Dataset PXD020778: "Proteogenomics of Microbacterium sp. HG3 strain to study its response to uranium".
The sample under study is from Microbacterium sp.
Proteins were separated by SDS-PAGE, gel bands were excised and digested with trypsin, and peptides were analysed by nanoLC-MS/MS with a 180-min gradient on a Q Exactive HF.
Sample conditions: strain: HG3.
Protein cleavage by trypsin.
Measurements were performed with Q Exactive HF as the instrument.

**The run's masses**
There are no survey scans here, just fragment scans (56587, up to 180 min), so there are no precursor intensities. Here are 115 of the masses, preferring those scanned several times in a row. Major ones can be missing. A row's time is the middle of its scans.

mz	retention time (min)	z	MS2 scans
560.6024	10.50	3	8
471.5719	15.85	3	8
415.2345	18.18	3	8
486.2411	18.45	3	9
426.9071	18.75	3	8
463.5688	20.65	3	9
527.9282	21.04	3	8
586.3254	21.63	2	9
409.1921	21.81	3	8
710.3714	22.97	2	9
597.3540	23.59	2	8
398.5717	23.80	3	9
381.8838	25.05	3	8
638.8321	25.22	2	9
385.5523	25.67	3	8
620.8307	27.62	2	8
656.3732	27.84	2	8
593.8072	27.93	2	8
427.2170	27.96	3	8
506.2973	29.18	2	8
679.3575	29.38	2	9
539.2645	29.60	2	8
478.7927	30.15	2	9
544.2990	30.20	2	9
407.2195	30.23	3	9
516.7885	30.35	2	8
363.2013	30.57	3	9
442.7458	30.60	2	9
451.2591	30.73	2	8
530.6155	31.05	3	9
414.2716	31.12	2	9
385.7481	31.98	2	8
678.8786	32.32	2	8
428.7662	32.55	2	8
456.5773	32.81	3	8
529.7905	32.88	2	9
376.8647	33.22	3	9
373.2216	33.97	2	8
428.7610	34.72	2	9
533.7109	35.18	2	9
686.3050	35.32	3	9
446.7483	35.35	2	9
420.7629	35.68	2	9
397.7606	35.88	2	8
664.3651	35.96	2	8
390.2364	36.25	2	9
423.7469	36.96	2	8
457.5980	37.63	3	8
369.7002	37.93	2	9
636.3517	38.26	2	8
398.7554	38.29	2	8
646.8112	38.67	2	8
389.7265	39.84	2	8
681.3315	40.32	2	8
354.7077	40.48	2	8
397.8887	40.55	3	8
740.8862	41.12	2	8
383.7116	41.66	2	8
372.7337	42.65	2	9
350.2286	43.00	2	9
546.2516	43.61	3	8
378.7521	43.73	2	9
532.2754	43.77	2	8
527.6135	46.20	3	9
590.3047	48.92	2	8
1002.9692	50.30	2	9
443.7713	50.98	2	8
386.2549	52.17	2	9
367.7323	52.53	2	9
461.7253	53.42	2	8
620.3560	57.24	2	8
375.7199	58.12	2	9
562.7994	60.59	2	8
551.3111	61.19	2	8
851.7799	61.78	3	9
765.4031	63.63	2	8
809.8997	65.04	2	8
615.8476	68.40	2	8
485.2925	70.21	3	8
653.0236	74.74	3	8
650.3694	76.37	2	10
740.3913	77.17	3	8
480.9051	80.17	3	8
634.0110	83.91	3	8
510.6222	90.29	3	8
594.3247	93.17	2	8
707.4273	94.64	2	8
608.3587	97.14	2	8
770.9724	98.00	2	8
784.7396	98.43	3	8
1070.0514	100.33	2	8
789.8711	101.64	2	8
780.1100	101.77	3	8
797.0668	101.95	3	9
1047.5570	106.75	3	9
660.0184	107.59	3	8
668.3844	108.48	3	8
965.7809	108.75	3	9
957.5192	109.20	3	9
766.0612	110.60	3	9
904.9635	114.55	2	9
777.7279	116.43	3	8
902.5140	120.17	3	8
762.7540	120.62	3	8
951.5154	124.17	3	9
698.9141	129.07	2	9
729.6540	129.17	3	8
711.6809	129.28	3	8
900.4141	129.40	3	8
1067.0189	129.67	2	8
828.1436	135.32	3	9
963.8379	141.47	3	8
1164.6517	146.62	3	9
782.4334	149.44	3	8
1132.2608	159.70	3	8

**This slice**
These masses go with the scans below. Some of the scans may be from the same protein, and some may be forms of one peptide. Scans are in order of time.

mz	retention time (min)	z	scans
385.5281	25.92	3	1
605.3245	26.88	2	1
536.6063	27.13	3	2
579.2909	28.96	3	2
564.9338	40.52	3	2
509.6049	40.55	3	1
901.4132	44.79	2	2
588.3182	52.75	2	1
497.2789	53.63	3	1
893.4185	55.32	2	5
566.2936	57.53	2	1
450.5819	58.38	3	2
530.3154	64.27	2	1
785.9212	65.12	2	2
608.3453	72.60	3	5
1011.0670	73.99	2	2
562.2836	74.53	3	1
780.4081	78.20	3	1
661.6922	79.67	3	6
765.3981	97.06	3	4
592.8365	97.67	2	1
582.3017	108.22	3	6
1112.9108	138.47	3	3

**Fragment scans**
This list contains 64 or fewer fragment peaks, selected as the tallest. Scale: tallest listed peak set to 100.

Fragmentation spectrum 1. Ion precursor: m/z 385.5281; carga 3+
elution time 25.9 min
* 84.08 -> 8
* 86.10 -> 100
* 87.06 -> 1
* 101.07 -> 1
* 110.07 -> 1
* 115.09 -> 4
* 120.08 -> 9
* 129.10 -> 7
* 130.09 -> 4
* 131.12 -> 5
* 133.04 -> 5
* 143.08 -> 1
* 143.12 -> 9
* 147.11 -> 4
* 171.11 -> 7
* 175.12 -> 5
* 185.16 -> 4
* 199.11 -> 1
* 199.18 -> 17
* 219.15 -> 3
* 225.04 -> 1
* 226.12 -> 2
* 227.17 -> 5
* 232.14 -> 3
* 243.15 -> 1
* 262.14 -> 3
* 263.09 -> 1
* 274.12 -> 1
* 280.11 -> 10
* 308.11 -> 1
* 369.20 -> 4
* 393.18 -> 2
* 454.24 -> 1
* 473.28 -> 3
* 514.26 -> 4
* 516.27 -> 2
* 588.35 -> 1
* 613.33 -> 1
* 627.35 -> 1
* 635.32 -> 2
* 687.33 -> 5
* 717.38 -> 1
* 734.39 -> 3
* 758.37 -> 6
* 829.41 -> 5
Sequence: IC[Carbamidomethyl]FVNKMDK (prob. 99%)
From: Elongation factor G (fusA, A0A4Y4B0X9, Microbacterium maritypicum)
Assigned peaks:
mz,ion
147.11,y1
262.14,y2
393.18,y3
635.32,y5
734.39,y6
274.12,b2
129.10,y1-H2O
130.09,y1-NH3
243.15,int(NK)
280.11,int(C[Carbamidomethyl]F-CO)
308.11,int(C[Carbamidomethyl]F)
84.08,K-NH3 immonium
86.10,L/I immonium
87.06,N immonium
120.08,F immonium
133.04,C(cam) immonium
Probably mixed in: IIVAAGNFHGR/3 at m/z 385.55, with y1 175.12, b2 227.17, y2 232.14, y3 369.20, y4 516.27, y6 687.33, y7 758.37, y8 829.41

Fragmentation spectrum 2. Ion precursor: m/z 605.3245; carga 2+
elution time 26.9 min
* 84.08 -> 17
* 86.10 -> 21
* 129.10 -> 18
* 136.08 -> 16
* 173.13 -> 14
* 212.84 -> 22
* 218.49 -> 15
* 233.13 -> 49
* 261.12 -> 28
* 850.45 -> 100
Sequence: YPVPPRGPQAAG (prob. 60%)
Assigned peaks:
mz,ion
850.45,y9
261.12,b2
233.13,a2
136.08,Y immonium

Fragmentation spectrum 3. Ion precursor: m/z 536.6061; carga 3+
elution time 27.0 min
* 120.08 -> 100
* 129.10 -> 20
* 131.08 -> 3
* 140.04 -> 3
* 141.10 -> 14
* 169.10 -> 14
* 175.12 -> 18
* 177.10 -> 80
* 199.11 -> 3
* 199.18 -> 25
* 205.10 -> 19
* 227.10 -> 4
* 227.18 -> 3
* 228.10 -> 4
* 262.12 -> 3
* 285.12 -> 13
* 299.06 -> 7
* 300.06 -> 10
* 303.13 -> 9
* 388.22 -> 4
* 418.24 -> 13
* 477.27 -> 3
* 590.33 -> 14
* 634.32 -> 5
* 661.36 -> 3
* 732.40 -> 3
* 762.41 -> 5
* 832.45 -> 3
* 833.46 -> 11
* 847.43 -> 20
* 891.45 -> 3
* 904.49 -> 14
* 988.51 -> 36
Sequence: GFGSSALPEKTDGSVR (prob. 99%)
Assigned peaks:
mz,ion
175.12,y1
418.24,y4
634.32,y6
762.41,y7
891.45,y8
988.51,y9
205.10,b2
262.12,b3
177.10,a2
199.11,int(PE-CO)
227.10,int(PE)
303.13,int(GSSA)
120.08,F immonium
Probably mixed in: LLDAAGGTTVR/2 at m/z 537.30, with b2 227.18, y6 590.33, y7 661.36, y8 732.40, y9 847.43

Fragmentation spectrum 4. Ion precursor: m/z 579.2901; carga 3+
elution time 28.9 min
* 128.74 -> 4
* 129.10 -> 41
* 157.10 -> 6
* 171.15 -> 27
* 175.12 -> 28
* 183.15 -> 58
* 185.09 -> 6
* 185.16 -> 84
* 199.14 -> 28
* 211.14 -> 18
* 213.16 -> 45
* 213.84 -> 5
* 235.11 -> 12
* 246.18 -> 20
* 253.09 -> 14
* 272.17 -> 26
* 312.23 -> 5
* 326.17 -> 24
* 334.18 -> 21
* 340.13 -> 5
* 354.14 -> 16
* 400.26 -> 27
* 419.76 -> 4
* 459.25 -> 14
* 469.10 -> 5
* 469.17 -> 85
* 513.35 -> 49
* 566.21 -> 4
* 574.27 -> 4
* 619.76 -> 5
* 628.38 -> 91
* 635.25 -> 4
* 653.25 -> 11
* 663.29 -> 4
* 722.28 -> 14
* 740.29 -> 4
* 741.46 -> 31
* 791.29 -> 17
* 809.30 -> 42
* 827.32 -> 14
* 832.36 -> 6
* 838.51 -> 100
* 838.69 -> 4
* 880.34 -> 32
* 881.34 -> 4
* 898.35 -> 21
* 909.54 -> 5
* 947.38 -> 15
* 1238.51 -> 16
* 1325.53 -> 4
Sequence: [Acetyl]-SSHDPSSSAPIDIKPR (prob. 99%)
Assigned peaks:
mz,ion
175.12,y1
272.17,y2
400.26,y3
513.35,y4
628.38,y5
741.46,y6
838.51,y7
419.76,y7^2
909.54,y8
354.14,b3
469.17,b4
566.21,b5
653.25,b6
740.29,b7
827.32,b8
898.35,b9
635.25,b6-H2O
722.28,b7-H2O
809.30,b8-H2O
880.34,b9-H2O
157.10,int(PS-CO)
183.15,int(PI-CO)
185.09,int(PS)
211.14,int(PI)
253.09,int(HD)
340.13,int(SHD)
Probably mixed in: IVVVSPGHDEEDFHR/3 at m/z 579.28, with b2 213.16, b3 312.23, y3 459.25, y4 574.27, y6 832.36, y7 947.38, y10 1238.51

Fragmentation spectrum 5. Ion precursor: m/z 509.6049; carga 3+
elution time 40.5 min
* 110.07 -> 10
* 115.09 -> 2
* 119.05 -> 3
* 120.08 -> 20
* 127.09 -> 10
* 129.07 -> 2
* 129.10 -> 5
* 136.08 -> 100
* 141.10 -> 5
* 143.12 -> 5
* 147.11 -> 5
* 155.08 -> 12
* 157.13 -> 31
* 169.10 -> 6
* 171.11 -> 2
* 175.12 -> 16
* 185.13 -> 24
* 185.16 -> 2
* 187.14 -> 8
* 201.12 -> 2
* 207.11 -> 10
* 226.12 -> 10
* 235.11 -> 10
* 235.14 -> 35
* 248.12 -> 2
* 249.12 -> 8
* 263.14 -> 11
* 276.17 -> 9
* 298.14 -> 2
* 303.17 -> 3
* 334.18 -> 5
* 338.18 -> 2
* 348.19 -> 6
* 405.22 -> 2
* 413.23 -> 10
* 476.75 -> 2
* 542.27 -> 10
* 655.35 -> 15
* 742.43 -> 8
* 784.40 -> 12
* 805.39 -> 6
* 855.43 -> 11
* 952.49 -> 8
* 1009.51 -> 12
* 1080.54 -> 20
Sequence: IAYVAGPAELEHTR (prob. 99%)
Assigned peaks:
mz,ion
175.12,y1
276.17,y2
413.23,y3
542.27,y4
655.35,y5
784.40,y6
855.43,y7
952.49,y8
476.75,y8^2
1009.51,y9
1080.54,y10
185.13,b2
348.19,b3
157.13,a2
127.09,int(GP-CO)
129.07,int(AG)
141.10,int(PA-CO)
143.12,int(VA-CO)
155.08,int(GP)
169.10,int(PA)
171.11,int(VA)
207.11,int(AY-CO)
226.12,int(AGP)
235.11,int(AY)
235.14,int(YV-CO)
263.14,int(YV)
298.14,int(PAE)
334.18,int(AYV)
405.22,int(AYVA)
110.07,H immonium
136.08,Y immonium

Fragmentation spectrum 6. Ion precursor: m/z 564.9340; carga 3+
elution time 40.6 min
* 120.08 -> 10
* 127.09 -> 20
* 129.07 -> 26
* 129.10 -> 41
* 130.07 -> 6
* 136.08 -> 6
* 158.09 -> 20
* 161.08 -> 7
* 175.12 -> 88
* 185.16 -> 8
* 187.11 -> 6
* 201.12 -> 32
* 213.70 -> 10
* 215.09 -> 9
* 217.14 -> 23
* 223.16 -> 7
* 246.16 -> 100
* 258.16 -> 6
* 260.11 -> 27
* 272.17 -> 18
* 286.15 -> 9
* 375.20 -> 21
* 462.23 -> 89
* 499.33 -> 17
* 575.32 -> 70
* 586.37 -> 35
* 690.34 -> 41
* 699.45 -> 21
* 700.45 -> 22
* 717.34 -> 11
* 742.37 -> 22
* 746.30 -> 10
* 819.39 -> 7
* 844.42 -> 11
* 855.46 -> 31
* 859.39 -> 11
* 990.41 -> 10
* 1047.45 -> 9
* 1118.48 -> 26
Sequence: AGMLDRETEDLSEAR (prob. 99%)
Assigned peaks:
mz,ion
175.12,y1
246.16,y2
375.20,y3
462.23,y4
575.32,y5
690.34,y6
819.39,y7
717.34,y12^2
129.07,b2
260.11,b3
1118.48,b10
158.09,y1-NH3
201.12,int(LS)
258.16,int(RE-CO)
286.15,int(RE)

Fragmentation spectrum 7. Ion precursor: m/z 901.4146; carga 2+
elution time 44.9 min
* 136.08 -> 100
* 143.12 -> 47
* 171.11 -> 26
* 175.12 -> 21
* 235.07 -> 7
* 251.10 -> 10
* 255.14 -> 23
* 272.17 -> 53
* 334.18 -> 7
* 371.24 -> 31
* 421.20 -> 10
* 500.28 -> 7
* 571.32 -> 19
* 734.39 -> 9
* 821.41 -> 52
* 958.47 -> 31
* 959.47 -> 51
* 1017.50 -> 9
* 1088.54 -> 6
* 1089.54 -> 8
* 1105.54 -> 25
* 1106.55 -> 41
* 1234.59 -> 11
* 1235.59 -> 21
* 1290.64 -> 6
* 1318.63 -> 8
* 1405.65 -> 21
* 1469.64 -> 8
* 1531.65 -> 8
Sequence: AVYSM[Oxidation]EFHSYAEVPR (prob. 99%)
From: Elongation factor G (fusA, A0A4Y4B0X9, Microbacterium maritypicum)
Assigned peaks:
mz,ion
175.12,y1
272.17,y2
371.24,y3
500.28,y4
571.32,y5
734.39,y6
821.41,y7
958.47,y8
1105.54,y9
1234.59,y10
171.11,b2
334.18,b3
421.20,b4
255.14,y2-NH3
143.12,a2
235.07,int(SM[Oxidation])
251.10,int(YS)
136.08,Y immonium

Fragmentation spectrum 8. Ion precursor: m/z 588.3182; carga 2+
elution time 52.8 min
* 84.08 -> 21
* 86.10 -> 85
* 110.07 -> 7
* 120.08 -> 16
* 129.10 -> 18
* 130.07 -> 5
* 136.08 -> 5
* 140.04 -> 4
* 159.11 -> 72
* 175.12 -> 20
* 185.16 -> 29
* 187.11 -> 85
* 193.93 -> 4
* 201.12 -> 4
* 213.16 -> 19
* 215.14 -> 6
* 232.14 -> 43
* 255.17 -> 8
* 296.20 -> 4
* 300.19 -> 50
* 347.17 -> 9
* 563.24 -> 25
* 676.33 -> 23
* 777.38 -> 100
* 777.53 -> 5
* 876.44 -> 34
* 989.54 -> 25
Sequence: SVLVTLTDDGR (prob. 99%)
From: MarR family transcriptional regulator (NMQ05_05980, A0ACD4B8U5, Microbacterium maritypicum)
Assigned peaks:
mz,ion
175.12,y1
232.14,y2
347.17,y3
563.24,y5
676.33,y6
777.38,y7
876.44,y8
989.54,y9
187.11,b2
300.19,b3
159.11,a2
185.16,int(VL-CO)
201.12,int(VT)
213.16,int(VL)
215.14,int(TL)
86.10,L/I immonium

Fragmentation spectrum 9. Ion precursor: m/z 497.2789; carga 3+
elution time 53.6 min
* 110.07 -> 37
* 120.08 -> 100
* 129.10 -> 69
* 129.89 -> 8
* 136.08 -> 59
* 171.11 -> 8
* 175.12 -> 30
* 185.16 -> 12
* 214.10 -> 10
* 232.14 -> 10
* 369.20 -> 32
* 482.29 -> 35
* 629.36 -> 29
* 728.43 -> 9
Sequence: KIEEVYVFLHGR (prob. 99%)
Assigned peaks:
mz,ion
175.12,y1
232.14,y2
369.20,y3
482.29,y4
629.36,y5
728.43,y6
110.07,H immonium
120.08,F immonium
136.08,Y immonium

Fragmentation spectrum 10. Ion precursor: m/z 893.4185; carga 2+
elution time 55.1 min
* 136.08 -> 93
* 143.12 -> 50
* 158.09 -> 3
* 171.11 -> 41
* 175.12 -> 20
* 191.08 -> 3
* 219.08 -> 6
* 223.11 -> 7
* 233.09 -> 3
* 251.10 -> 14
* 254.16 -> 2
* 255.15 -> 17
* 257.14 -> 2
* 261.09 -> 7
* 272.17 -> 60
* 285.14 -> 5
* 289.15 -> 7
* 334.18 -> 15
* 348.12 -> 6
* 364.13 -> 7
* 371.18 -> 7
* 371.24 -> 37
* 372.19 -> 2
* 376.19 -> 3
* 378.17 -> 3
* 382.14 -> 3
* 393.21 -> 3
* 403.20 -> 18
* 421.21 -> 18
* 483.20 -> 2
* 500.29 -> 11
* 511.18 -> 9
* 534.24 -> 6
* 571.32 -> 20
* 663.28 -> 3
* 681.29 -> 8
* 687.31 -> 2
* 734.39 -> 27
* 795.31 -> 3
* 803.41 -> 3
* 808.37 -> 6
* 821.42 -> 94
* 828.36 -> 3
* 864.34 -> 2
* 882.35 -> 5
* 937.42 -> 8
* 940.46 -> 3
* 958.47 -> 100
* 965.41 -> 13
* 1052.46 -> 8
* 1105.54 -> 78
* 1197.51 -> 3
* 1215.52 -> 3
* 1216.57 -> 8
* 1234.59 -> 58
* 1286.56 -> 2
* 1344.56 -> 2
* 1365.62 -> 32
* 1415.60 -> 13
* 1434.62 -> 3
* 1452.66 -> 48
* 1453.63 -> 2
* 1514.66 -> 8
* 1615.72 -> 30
Relative to scan 7, the neutral mass is about 15.99 Da lighter. Recurring here: that scan's y3, y4, y5, y6, y7, y8, y9 and y10.
Sequence: AVYSMEFHSYAEVPR (prob. 99%)
From: Elongation factor G (fusA, A0A4Y4B0X9, Microbacterium maritypicum)
Assigned peaks:
mz,ion
175.12,y1
272.17,y2
371.24,y3
500.29,y4
571.32,y5
734.39,y6
821.42,y7
958.47,y8
1105.54,y9
1234.59,y10
1365.62,y11
1452.66,y12
1615.72,y13
808.37,y13^2
171.11,b2
334.18,b3
421.21,b4
681.29,b6
828.36,b7
965.41,b8
1052.46,b9
1215.52,b10
1286.56,b11
1415.60,b12
1514.66,b13
158.09,y1-NH3
254.16,y2-H2O
255.15,y2-NH3
803.41,y7-H2O
940.46,y8-H2O
1216.57,y10-H2O
403.20,b4-H2O
534.24,b5-H2O
663.28,b6-H2O
1197.51,b10-H2O
143.12,a2
393.21,a4
191.08,int(SM-CO)
219.08,int(SM)
223.11,int(YS-CO)
233.09,int(YS-H2O)
251.10,int(YS)
261.09,int(ME)
285.14,int(FH)
348.12,int(SME)
364.13,int(YSM-H2O)
382.14,int(YSM)
511.18,int(YSME)
136.08,Y immonium

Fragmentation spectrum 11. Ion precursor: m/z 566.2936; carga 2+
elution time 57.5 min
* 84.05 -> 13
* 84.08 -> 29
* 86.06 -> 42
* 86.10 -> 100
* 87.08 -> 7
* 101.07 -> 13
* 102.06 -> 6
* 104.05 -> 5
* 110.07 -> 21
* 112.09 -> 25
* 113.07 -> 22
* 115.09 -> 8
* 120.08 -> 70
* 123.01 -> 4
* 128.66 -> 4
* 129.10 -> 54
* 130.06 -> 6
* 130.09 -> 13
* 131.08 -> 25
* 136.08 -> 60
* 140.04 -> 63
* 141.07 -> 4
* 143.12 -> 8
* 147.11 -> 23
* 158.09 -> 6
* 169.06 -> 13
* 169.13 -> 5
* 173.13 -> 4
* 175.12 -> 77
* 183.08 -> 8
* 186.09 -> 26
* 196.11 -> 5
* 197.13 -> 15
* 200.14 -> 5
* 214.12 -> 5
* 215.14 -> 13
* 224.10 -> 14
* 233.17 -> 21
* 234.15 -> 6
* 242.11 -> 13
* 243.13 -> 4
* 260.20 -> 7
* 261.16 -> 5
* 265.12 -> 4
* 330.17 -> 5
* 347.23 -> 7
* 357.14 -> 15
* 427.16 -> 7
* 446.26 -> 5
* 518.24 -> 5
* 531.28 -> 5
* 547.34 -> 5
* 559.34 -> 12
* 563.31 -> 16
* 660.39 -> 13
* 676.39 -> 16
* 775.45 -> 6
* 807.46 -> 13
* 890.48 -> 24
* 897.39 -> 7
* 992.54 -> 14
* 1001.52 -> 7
Sequence: [Acetyl]-AQDVLTDLSK (prob. 90%)
From: Elongation factor G (fusA, A0A4Y4B0X9, Microbacterium maritypicum)
Assigned peaks:
mz,ion
147.11,y1
234.15,y2
347.23,y3
563.31,y5
676.39,y6
775.45,y7
890.48,y8
242.11,b2
357.14,b3
129.10,y1-H2O
130.09,y1-NH3
1001.52,y9-NH3
224.10,b2-H2O
86.06,a1
214.12,a2
330.17,int(LTD)
84.05,Q-NH3 immonium
84.08,K-NH3 immonium
86.10,L/I immonium
101.07,Q immonium

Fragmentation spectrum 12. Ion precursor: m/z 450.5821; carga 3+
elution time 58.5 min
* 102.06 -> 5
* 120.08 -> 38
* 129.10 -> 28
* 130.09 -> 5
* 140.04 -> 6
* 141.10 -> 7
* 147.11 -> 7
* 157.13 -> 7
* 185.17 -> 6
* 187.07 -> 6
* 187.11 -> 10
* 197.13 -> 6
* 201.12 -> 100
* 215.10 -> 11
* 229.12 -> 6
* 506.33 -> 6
Sequence: SLDALVSLFDAAK (prob. 60%)
From: DNA 3'-5' helicase (F6W70_05610, A0AAD3X425, Microbacterium maritypicum), if the peptide is right
Assigned peaks:
mz,ion
147.11,y1
201.12,b2
129.10,y1-H2O
130.09,y1-NH3
187.07,int(DA)
187.11,int(VS)
229.12,int(LD)
120.08,F immonium

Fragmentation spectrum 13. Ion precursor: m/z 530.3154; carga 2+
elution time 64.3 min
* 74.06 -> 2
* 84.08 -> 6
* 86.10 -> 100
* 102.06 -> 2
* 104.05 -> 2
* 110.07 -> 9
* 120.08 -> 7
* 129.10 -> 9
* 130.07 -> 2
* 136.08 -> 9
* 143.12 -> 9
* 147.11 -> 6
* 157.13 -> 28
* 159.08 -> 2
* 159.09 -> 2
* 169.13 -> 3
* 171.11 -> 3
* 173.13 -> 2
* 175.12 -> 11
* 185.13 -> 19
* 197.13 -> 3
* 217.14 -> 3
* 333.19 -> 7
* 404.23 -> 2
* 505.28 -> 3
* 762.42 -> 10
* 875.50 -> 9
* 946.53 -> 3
Sequence: LALGTVTAWK (prob. 99%)
From: Cysteine protease (MLI01_16170, A0A4Y4B7M9, Microbacterium maritypicum)
Assigned peaks:
mz,ion
147.11,y1
333.19,y2
404.23,y3
505.28,y4
762.42,y7
875.50,y8
946.53,y9
185.13,b2
129.10,y1-H2O
157.13,a2
143.12,int(LG-CO)
159.08,int(GT)
171.11,int(LG)
74.06,T immonium
84.08,K-NH3 immonium
86.10,L/I immonium
159.09,W immonium

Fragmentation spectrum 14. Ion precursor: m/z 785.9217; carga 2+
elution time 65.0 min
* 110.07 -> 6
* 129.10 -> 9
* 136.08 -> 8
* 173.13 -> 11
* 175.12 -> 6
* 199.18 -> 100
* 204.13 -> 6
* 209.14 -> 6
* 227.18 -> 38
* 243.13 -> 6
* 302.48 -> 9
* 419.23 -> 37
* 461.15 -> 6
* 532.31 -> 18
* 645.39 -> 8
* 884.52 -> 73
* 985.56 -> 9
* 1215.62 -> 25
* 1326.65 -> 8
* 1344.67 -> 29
Sequence: IIEDDTPAALIGGTGK (prob. 99%)
Assigned peaks:
mz,ion
204.13,y2
419.23,y5
532.31,y6
645.39,y7
884.52,y10
985.56,y11
1215.62,y13
1344.67,y14
227.18,b2
129.10,y1-H2O
1326.65,y14-H2O
199.18,a2
243.13,int(IE)
461.15,int(EDDT)

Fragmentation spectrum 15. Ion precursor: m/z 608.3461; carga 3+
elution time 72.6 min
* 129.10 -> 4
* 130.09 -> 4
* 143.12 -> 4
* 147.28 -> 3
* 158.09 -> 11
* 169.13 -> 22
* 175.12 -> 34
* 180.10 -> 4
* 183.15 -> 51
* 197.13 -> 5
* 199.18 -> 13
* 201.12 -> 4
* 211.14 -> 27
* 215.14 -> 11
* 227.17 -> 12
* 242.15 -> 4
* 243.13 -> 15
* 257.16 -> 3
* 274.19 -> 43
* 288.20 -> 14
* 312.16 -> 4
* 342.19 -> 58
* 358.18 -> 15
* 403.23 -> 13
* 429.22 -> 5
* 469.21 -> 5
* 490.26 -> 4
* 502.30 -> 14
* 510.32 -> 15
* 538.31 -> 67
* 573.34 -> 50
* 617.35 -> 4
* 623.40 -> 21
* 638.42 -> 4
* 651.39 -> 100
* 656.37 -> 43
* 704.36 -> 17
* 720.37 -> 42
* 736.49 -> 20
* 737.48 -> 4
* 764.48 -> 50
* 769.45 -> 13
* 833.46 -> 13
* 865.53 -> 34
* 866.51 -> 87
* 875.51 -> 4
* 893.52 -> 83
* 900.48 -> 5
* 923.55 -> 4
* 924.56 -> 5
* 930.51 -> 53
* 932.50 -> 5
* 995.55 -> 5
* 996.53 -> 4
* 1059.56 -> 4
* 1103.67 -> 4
Sequence: RANPVLLEPLM[Oxidation]AVEVR (prob. 99%)
From: Elongation factor G (fusA, A0A4Y4B0X9, Microbacterium maritypicum)
Assigned peaks:
mz,ion
175.12,y1
274.19,y2
403.23,y3
502.30,y4
573.34,y5
720.37,y6
833.46,y7
930.51,y8
1059.56,y9
342.19,b3
538.31,b5
651.39,b6
764.48,b7
893.52,b8
1103.67,b10
158.09,y1-NH3
257.16,y2-NH3
656.37,y6-CH4SO
769.45,y7-CH4SO
866.51,y8-CH4SO
995.55,y9-CH4SO
875.51,b8-H2O
510.32,a5
623.40,a6
736.49,a7
865.53,a8
169.13,int(PV-CO)
183.15,int(PL-CO)
197.13,int(PV)
199.18,int(LL-CO)
211.14,int(PL)
215.14,int(LE-CO)
227.17,int(LL)
243.13,int(LE)
358.18,int(PLM[Oxidation])
429.22,int(PLM[Oxidation]A)
Probably mixed in: KPVTVLIGDPVDVSDLR/3 at m/z 608.35, with y2 288.20, y4 490.26, b6 638.42, y6 704.36, y8 900.48, b9 923.55

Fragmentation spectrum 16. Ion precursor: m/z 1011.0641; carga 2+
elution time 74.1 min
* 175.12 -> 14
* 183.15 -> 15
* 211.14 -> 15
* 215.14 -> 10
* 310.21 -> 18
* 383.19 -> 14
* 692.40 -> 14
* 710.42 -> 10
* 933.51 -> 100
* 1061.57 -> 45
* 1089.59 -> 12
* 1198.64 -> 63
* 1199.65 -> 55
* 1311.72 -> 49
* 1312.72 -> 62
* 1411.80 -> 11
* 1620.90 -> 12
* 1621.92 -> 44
Sequence: ELGTPLVIHQPAYSILNR (prob. 90%)
Assigned peaks:
mz,ion
175.12,y1
933.51,y8
1061.57,y9
1198.64,y10
1311.72,y11
383.19,b4-H2O
692.40,b7-H2O
215.14,a2
183.15,int(PL-CO)
211.14,int(PL)
310.21,int(PLV)
1312.72,y11+i

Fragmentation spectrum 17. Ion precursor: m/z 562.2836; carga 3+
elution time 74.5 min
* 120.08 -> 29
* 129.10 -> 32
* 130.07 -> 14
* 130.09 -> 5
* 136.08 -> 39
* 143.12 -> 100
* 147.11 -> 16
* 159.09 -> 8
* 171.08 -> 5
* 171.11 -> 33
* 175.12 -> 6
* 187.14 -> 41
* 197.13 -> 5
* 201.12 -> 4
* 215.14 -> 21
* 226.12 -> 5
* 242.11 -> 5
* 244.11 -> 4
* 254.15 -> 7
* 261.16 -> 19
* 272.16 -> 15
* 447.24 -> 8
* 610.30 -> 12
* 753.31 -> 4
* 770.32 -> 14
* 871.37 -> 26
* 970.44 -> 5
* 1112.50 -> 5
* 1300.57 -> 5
Sequence: GITITSAAVTC[Carbamidomethyl]YWNK (prob. 99%)
From: Elongation factor G (fusA, A0A4Y4B0X9, Microbacterium maritypicum)
Assigned peaks:
mz,ion
147.11,y1
261.16,y2
447.24,y3
610.30,y4
770.32,y5
871.37,y6
970.44,y7
1112.50,y9
171.11,b2
272.16,b3
129.10,y1-H2O
130.09,y1-NH3
753.31,y5-NH3
254.15,b3-H2O
143.12,a2
187.14,int(IT-CO)
197.13,int(IT-H2O)
201.12,int(VT)
215.14,int(IT)
136.08,Y immonium
159.09,W immonium

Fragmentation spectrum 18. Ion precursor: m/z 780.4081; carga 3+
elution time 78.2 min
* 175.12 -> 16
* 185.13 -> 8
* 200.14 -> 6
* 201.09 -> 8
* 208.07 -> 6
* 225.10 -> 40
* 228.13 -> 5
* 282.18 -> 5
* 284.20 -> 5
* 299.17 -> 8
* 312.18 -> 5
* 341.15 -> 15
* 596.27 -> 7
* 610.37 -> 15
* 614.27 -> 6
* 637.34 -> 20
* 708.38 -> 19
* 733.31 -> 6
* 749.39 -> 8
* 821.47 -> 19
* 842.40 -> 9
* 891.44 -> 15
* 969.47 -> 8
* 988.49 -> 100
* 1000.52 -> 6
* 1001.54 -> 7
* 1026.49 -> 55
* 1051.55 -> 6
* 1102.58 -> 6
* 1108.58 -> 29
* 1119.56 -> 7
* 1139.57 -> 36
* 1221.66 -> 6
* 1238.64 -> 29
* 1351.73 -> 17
Sequence: RPDDLASVDGLVIPGGESSVIDK (prob. 90%)
Assigned peaks:
mz,ion
891.44,y9
988.49,y10
969.47,b9
1026.49,b10
1139.57,b11
1238.64,b12
1351.73,b13
185.13,int(LA)
341.15,int(PGGE)
Probably mixed in: SHPALTAAVAEALGTEIAPVEHR/3 at m/z 780.75, with y1 175.12, b2 225.10, y2 312.18, y5 637.34, y6 708.38, b8 749.39, y7 821.47, y9 1051.55, y10 1108.58, y11 1221.66

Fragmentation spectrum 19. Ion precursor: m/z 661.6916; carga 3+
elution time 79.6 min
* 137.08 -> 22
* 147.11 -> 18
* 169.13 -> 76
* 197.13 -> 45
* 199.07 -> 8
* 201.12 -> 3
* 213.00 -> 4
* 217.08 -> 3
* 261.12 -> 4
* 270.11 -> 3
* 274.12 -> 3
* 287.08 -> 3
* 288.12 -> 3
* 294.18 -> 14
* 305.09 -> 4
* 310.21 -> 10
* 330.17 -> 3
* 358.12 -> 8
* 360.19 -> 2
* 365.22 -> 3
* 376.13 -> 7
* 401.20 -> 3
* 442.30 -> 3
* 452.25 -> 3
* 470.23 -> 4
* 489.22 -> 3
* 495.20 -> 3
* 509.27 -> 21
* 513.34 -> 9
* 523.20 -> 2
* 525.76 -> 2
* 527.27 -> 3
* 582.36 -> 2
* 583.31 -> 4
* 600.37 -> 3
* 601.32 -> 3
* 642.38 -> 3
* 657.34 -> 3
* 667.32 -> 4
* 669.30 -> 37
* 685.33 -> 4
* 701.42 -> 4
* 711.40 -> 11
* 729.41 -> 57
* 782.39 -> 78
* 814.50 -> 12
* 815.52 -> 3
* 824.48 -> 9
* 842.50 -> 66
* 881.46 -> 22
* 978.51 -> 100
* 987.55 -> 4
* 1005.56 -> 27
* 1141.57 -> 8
Sequence: KLTVASEIYPVLC[Carbamidomethyl]GSAFK (prob. 99%)
From: Elongation factor G (fusA, A0A4Y4B0X9, Microbacterium maritypicum)
Assigned peaks:
mz,ion
147.11,y1
294.18,y2
365.22,y3
452.25,y4
509.27,y5
669.30,y6
782.39,y7
881.46,y8
978.51,y9
1141.57,y10
442.30,b4
513.34,b5
600.37,b6
729.41,b7
842.50,b8
1005.56,b9
582.36,b6-H2O
711.40,b7-H2O
824.48,b8-H2O
987.55,b9-H2O
701.42,a7
814.50,a8
169.13,int(PV-CO)
197.13,int(PV)
199.07,int(SE-H2O)
201.12,int(TV)
217.08,int(SE)
261.12,int(YP)
270.11,int(ASE-H2O)
274.12,int(LC[Carbamidomethyl])
287.08,int(C[Carbamidomethyl]GS-H2O)
288.12,int(ASE)
305.09,int(C[Carbamidomethyl]GS)
310.21,int(PVL)
330.17,int(SEI)
360.19,int(YPV)
376.13,int(C[Carbamidomethyl]GSA)
401.20,int(ASEI)
527.27,int(PVLC[Carbamidomethyl]G)

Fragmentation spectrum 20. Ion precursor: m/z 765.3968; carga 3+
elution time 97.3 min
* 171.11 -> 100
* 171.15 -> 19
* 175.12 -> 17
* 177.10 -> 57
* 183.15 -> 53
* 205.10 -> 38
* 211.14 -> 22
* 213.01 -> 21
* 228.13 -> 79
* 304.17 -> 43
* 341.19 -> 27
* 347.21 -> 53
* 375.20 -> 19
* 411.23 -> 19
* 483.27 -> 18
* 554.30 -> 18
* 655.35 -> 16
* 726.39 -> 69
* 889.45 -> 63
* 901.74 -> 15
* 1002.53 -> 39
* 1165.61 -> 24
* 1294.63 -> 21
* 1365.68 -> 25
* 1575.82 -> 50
Sequence: AVGFVGSTPIAEYIYATAAAHGK (prob. 99%)
Assigned peaks:
mz,ion
341.19,y3
483.27,y5
554.30,y6
655.35,y7
726.39,y8
889.45,y9
1002.53,y10
1165.61,y11
1294.63,y12
1365.68,y13
1575.82,y15
171.11,b2
228.13,b3
375.20,b4
347.21,a4
177.10,int(GF-CO)
183.15,int(PI-CO)
205.10,int(GF)
211.14,int(PI)
304.17,int(VGF)
411.23,int(PIAE)

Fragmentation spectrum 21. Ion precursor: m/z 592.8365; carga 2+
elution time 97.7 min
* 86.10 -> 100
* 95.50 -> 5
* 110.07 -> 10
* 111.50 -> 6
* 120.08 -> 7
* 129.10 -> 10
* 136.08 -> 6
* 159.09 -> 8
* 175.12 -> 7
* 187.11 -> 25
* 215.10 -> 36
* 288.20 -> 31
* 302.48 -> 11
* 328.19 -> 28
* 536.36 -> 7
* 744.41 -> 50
Sequence: DVIIPPFDIR (prob. 99%)
From: Cysteine protease (MLI01_16170, A0A4Y4B7M9, Microbacterium maritypicum)
Assigned peaks:
mz,ion
175.12,y1
288.20,y2
744.41,y6
215.10,b2
328.19,b3
187.11,a2
86.10,L/I immonium
120.08,F immonium

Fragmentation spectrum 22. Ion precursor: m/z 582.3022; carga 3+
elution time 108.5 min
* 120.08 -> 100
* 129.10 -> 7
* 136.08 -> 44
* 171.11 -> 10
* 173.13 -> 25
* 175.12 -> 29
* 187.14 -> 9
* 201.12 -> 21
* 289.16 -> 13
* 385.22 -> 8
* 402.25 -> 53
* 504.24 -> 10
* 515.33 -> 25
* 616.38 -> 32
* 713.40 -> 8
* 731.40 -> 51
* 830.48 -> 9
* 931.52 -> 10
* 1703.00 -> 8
Sequence: LGADFYFTVDTIINR (prob. 99%)
From: Elongation factor G (fusA, A0A4Y4B0X9, Microbacterium maritypicum)
Assigned peaks:
mz,ion
175.12,y1
289.16,y2
402.25,y3
515.33,y4
616.38,y5
731.40,y6
830.48,y7
931.52,y8
171.11,b2
385.22,y3-NH3
713.40,y6-H2O
173.13,int(TV-CO)
201.12,int(TV)
120.08,F immonium
136.08,Y immonium

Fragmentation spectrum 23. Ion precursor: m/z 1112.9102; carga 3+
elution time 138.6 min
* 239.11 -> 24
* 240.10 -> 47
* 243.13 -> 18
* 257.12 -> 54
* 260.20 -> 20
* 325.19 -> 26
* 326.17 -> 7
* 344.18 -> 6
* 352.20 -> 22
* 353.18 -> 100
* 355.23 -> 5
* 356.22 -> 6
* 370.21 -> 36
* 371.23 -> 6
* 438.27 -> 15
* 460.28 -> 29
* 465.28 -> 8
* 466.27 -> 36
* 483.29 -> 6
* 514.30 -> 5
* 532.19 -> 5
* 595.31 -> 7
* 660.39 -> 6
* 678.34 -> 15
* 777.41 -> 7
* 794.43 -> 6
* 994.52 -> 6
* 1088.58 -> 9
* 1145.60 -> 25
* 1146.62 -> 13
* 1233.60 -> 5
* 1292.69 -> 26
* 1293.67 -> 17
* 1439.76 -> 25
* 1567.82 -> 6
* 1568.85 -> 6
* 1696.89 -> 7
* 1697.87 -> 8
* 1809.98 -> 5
Sequence: QQLLETVAETDDALLEKFFGGEELTVAEIK (prob. 90%)
From: Elongation factor G (fusA, A0A4Y4B0X9, Microbacterium maritypicum)
Assigned peaks:
mz,ion
260.20,y2
460.28,y4
660.39,y6
1088.58,y10
1145.60,y11
1292.69,y12
1439.76,y13
1567.82,y14
1696.89,y15
1809.98,y16
257.12,b2
370.21,b3
483.29,b4
371.23,y3-H2O
239.11,b2-H2O
240.10,b2-NH3
352.20,b3-H2O
353.18,b3-NH3
465.28,b4-H2O
466.27,b4-NH3
595.31,b5-NH3
794.43,b7-H2O
994.52,b9-H2O
243.13,int(LE)
355.23,int(QLL)
356.22,int(LLE)

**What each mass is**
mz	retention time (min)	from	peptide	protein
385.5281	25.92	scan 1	IC[Carbamidomethyl]FVNKMDK	fusA
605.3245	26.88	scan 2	YPVPPRGPQAAG (uncertain)	-
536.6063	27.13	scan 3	GFGSSALPEKTDGSVR	-
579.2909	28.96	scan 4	[Acetyl]-SSHDPSSSAPIDIKPR	-
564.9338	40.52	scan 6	AGMLDRETEDLSEAR	-
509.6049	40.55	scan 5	IAYVAGPAELEHTR	-
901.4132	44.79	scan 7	AVYSM[Oxidation]EFHSYAEVPR	fusA
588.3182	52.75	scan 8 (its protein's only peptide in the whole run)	SVLVTLTDDGR	MarR family transcriptional regulator (A0ACD4B8U5) (rests on one peptide)
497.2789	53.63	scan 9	KIEEVYVFLHGR	-
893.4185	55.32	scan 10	AVYSMEFHSYAEVPR	fusA
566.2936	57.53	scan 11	[Acetyl]-AQDVLTDLSK	fusA
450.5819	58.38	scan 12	SLDALVSLFDAAK (uncertain)	DNA 3'-5' helicase (A0AAD3X425), if the peptide is right
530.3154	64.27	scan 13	LALGTVTAWK	Cysteine protease (A0A4Y4B7M9)
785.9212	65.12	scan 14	IIEDDTPAALIGGTGK	-
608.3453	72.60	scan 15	RANPVLLEPLM[Oxidation]AVEVR	fusA
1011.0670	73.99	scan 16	ELGTPLVIHQPAYSILNR	-
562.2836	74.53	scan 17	GITITSAAVTC[Carbamidomethyl]YWNK	fusA
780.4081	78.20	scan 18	RPDDLASVDGLVIPGGESSVIDK	-
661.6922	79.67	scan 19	KLTVASEIYPVLC[Carbamidomethyl]GSAFK	fusA
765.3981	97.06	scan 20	AVGFVGSTPIAEYIYATAAAHGK	-
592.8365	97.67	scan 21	DVIIPPFDIR	Cysteine protease (A0A4Y4B7M9)
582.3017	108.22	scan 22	LGADFYFTVDTIINR	fusA
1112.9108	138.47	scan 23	QQLLETVAETDDALLEKFFGGEELTVAEIK	fusA

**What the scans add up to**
- Scans 1, 7, 10, 11, 15, 17, 19, 22 and 23: 8 peptides of Elongation factor G (fusA, A0A4Y4B0X9, Microbacterium maritypicum). These scans cover residues 2-11, 62-76, 133-156, 220-249, 254-271, 606-621 and 677-691 of its 704 residues.
- Scans 13 and 21: 2 peptides of Cysteine protease (MLI01_16170, A0A4Y4B7M9, Microbacterium maritypicum). These scans cover residues 106-115 and 258-267 of its 798 residues.